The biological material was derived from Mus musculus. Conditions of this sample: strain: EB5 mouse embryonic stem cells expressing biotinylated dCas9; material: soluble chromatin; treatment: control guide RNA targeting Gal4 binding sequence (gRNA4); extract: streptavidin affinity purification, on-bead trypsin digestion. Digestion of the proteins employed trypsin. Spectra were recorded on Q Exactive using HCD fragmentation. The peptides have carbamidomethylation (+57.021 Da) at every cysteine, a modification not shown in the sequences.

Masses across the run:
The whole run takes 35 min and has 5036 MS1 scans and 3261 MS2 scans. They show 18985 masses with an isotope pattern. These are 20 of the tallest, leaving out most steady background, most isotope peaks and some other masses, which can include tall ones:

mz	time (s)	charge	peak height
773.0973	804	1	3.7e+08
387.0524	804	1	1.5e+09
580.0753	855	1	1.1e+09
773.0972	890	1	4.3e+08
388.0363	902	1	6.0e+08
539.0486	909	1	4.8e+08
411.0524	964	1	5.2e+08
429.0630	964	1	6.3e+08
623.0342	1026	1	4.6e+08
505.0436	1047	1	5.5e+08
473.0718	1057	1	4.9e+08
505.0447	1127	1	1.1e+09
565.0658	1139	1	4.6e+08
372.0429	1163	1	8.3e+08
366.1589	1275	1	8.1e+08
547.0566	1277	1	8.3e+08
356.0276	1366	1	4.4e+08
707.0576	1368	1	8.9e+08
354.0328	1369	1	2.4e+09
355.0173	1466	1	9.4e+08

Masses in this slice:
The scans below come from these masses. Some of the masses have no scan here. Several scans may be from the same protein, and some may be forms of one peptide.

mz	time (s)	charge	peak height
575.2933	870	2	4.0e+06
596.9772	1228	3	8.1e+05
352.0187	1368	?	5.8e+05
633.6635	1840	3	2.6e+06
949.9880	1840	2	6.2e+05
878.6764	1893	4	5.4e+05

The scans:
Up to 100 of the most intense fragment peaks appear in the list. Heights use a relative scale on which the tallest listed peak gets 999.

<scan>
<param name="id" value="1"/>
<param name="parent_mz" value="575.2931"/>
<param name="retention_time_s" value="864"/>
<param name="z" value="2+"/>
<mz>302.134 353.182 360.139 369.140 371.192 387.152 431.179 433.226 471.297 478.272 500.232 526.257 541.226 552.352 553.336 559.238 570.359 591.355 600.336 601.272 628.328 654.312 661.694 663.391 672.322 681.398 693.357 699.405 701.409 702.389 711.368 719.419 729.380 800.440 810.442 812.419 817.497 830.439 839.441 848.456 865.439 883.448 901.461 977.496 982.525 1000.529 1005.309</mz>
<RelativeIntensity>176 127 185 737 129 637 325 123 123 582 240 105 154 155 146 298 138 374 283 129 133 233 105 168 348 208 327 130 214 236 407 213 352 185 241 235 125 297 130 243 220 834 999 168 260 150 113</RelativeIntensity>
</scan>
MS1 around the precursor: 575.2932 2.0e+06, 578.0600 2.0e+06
ID: ATEEQLKTVM (prob. 99%)
Annotation: 478.272 y4 | 591.355 y5 | 719.419 y6 | 848.456 y7 | 977.496 y8 | 302.134 b3 | 431.179 b4 | 559.238 b5 | 672.322 b6 | 901.461 b8 | 1000.529 b9 | 701.409 y6-H2O | 702.389 y6-NH3 | 830.439 y7-H2O | 541.226 b5-H2O | 654.312 b6-H2O | 883.448 b8-H2O | 982.525 b9-H2O | 353.182 internal EQL-H2O | 360.139 internal TEE | 369.140 internal EEQ-H2O | 371.192 internal EQL | 387.152 internal EEQ | 471.297 internal QLKT | 500.232 internal EEQL

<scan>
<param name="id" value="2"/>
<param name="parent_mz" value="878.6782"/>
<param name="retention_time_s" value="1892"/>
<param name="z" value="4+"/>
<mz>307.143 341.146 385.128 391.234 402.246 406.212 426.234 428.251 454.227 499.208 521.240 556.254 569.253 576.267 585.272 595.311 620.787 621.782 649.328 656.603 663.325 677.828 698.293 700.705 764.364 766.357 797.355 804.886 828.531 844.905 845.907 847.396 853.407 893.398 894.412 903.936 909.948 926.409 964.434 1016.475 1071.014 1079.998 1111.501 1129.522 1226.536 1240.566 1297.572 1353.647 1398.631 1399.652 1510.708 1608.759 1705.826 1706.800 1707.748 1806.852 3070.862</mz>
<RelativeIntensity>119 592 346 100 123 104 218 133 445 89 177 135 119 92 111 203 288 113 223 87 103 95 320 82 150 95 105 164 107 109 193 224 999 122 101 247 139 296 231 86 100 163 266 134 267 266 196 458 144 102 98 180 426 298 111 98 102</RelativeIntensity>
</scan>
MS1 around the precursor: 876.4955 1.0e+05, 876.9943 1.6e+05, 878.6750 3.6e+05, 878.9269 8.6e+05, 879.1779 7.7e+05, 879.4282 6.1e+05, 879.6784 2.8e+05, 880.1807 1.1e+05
ID: SHCIAEVEKDAIPENLPPLTADFAEDKDVCK (prob. 99%)
Annotation: 307.143 y2 | 406.212 y3 | 521.240 y4 | 649.328 y5 | 764.364 y6 | 893.398 y7 | 964.434 y8 | 1111.501 y9 | 556.254 y9++ | 1226.536 y10 | 1297.572 y11 | 1398.631 y12 | 1608.759 y14 | 804.886 y14++ | 1705.826 y15 | 853.407 y15++ | 909.948 y16++ | 385.128 b3 | 569.253 b5 | 698.293 b6 | 797.355 b7 | 926.409 b8 | 585.272 b10++ | 1240.566 b11 | 620.787 b11++ | 1353.647 b12 | 847.396 b15++ | 1806.852 b16 | 903.936 b16++ | 844.905 y15-NH3++ | 1071.014 y19-H2O++ | 576.267 b10-H2O++ | 341.146 internal PEN | 428.251 internal KDAI | 454.227 internal IPEN | 595.311 internal PPLTAD

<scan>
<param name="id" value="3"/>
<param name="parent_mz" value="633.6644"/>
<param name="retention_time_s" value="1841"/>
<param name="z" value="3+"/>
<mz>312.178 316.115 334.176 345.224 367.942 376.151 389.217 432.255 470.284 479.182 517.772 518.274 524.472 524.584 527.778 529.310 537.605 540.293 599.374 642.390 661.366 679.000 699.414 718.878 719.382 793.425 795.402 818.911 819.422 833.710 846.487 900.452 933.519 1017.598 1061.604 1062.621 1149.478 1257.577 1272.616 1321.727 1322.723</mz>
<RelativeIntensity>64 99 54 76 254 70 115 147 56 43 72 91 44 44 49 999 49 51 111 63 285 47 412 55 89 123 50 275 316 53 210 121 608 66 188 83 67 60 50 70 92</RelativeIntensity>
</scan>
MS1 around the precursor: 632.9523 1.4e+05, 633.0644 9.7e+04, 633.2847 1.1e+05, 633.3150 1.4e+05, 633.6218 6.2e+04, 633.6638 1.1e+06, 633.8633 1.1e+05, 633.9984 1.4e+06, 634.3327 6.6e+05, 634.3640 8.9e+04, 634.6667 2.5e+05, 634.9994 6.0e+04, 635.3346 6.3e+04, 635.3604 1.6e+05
ID: VYAEDPYKSFGLPSIGR (prob. 99%)
Annotation: 345.224 y3 | 432.255 y4 | 529.310 y5 | 642.390 y6 | 699.414 y7 | 846.487 y8 | 933.519 y9 | 1061.604 y10 | 1321.727 y12 | 661.366 y12++ | 718.878 y13++ | 818.911 y15++ | 900.452 y16++ | 334.176 b3 | 1257.577 b11 | 316.115 internal AED | 376.151 internal DPY | 389.217 internal PYK | 719.382 y13++ M+1 | 1322.723 y12 M+1

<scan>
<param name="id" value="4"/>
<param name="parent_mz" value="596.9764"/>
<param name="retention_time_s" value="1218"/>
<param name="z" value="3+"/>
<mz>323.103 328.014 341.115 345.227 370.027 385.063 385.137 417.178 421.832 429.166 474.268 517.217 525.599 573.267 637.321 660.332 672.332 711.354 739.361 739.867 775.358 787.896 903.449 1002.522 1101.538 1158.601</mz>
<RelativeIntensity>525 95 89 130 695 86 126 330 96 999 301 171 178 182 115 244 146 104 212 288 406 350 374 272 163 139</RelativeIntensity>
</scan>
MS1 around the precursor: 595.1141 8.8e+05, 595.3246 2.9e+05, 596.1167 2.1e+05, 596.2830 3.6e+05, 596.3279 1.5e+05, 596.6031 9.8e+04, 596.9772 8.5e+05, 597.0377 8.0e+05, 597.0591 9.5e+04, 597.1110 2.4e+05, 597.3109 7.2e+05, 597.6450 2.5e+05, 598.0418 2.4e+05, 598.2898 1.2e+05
ID: TIPGFDGVVKDADEAVR (prob. 99%)
Annotation: 345.227 y3 | 474.268 y4 | 660.332 y6 | 775.358 y7 | 903.449 y8 | 1002.522 y9 | 1158.601 y11 | 637.321 y12++ | 739.361 y14++ | 787.896 y15++ | 525.599 y15+++ | 417.178 internal PGFD | 573.267 internal PGFDGV | 739.867 y14++ M+1

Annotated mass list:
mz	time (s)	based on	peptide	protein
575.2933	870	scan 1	ATEEQLKTVM	ALB of Bos taurus, a contaminant
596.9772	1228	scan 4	TIPGFDGVVKDADEAVR	Pcca
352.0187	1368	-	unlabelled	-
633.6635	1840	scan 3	VYAEDPYKSFGLPSIGR	Pcca
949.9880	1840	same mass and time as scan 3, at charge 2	VYAEDPYKSFGLPSIGR	Pcca
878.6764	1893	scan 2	SHCIAEVEKDAIPENLPPLTADFAEDKDVCK	ALB of Bos taurus, a contaminant

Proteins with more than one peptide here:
- Scans 1 and 2: 2 peptides of Albumin (ALB, P02769, Bos taurus), a common contaminant. These scans cover residues 310-340 and 562-571 of its 607 residues.
- Scans 3 and 4: 2 peptides of Propionyl-CoA carboxylase alpha chain, mitochondrial (Pcca, Q91ZA3). These scans cover residues 187-203 and 396-412 of its 724 residues.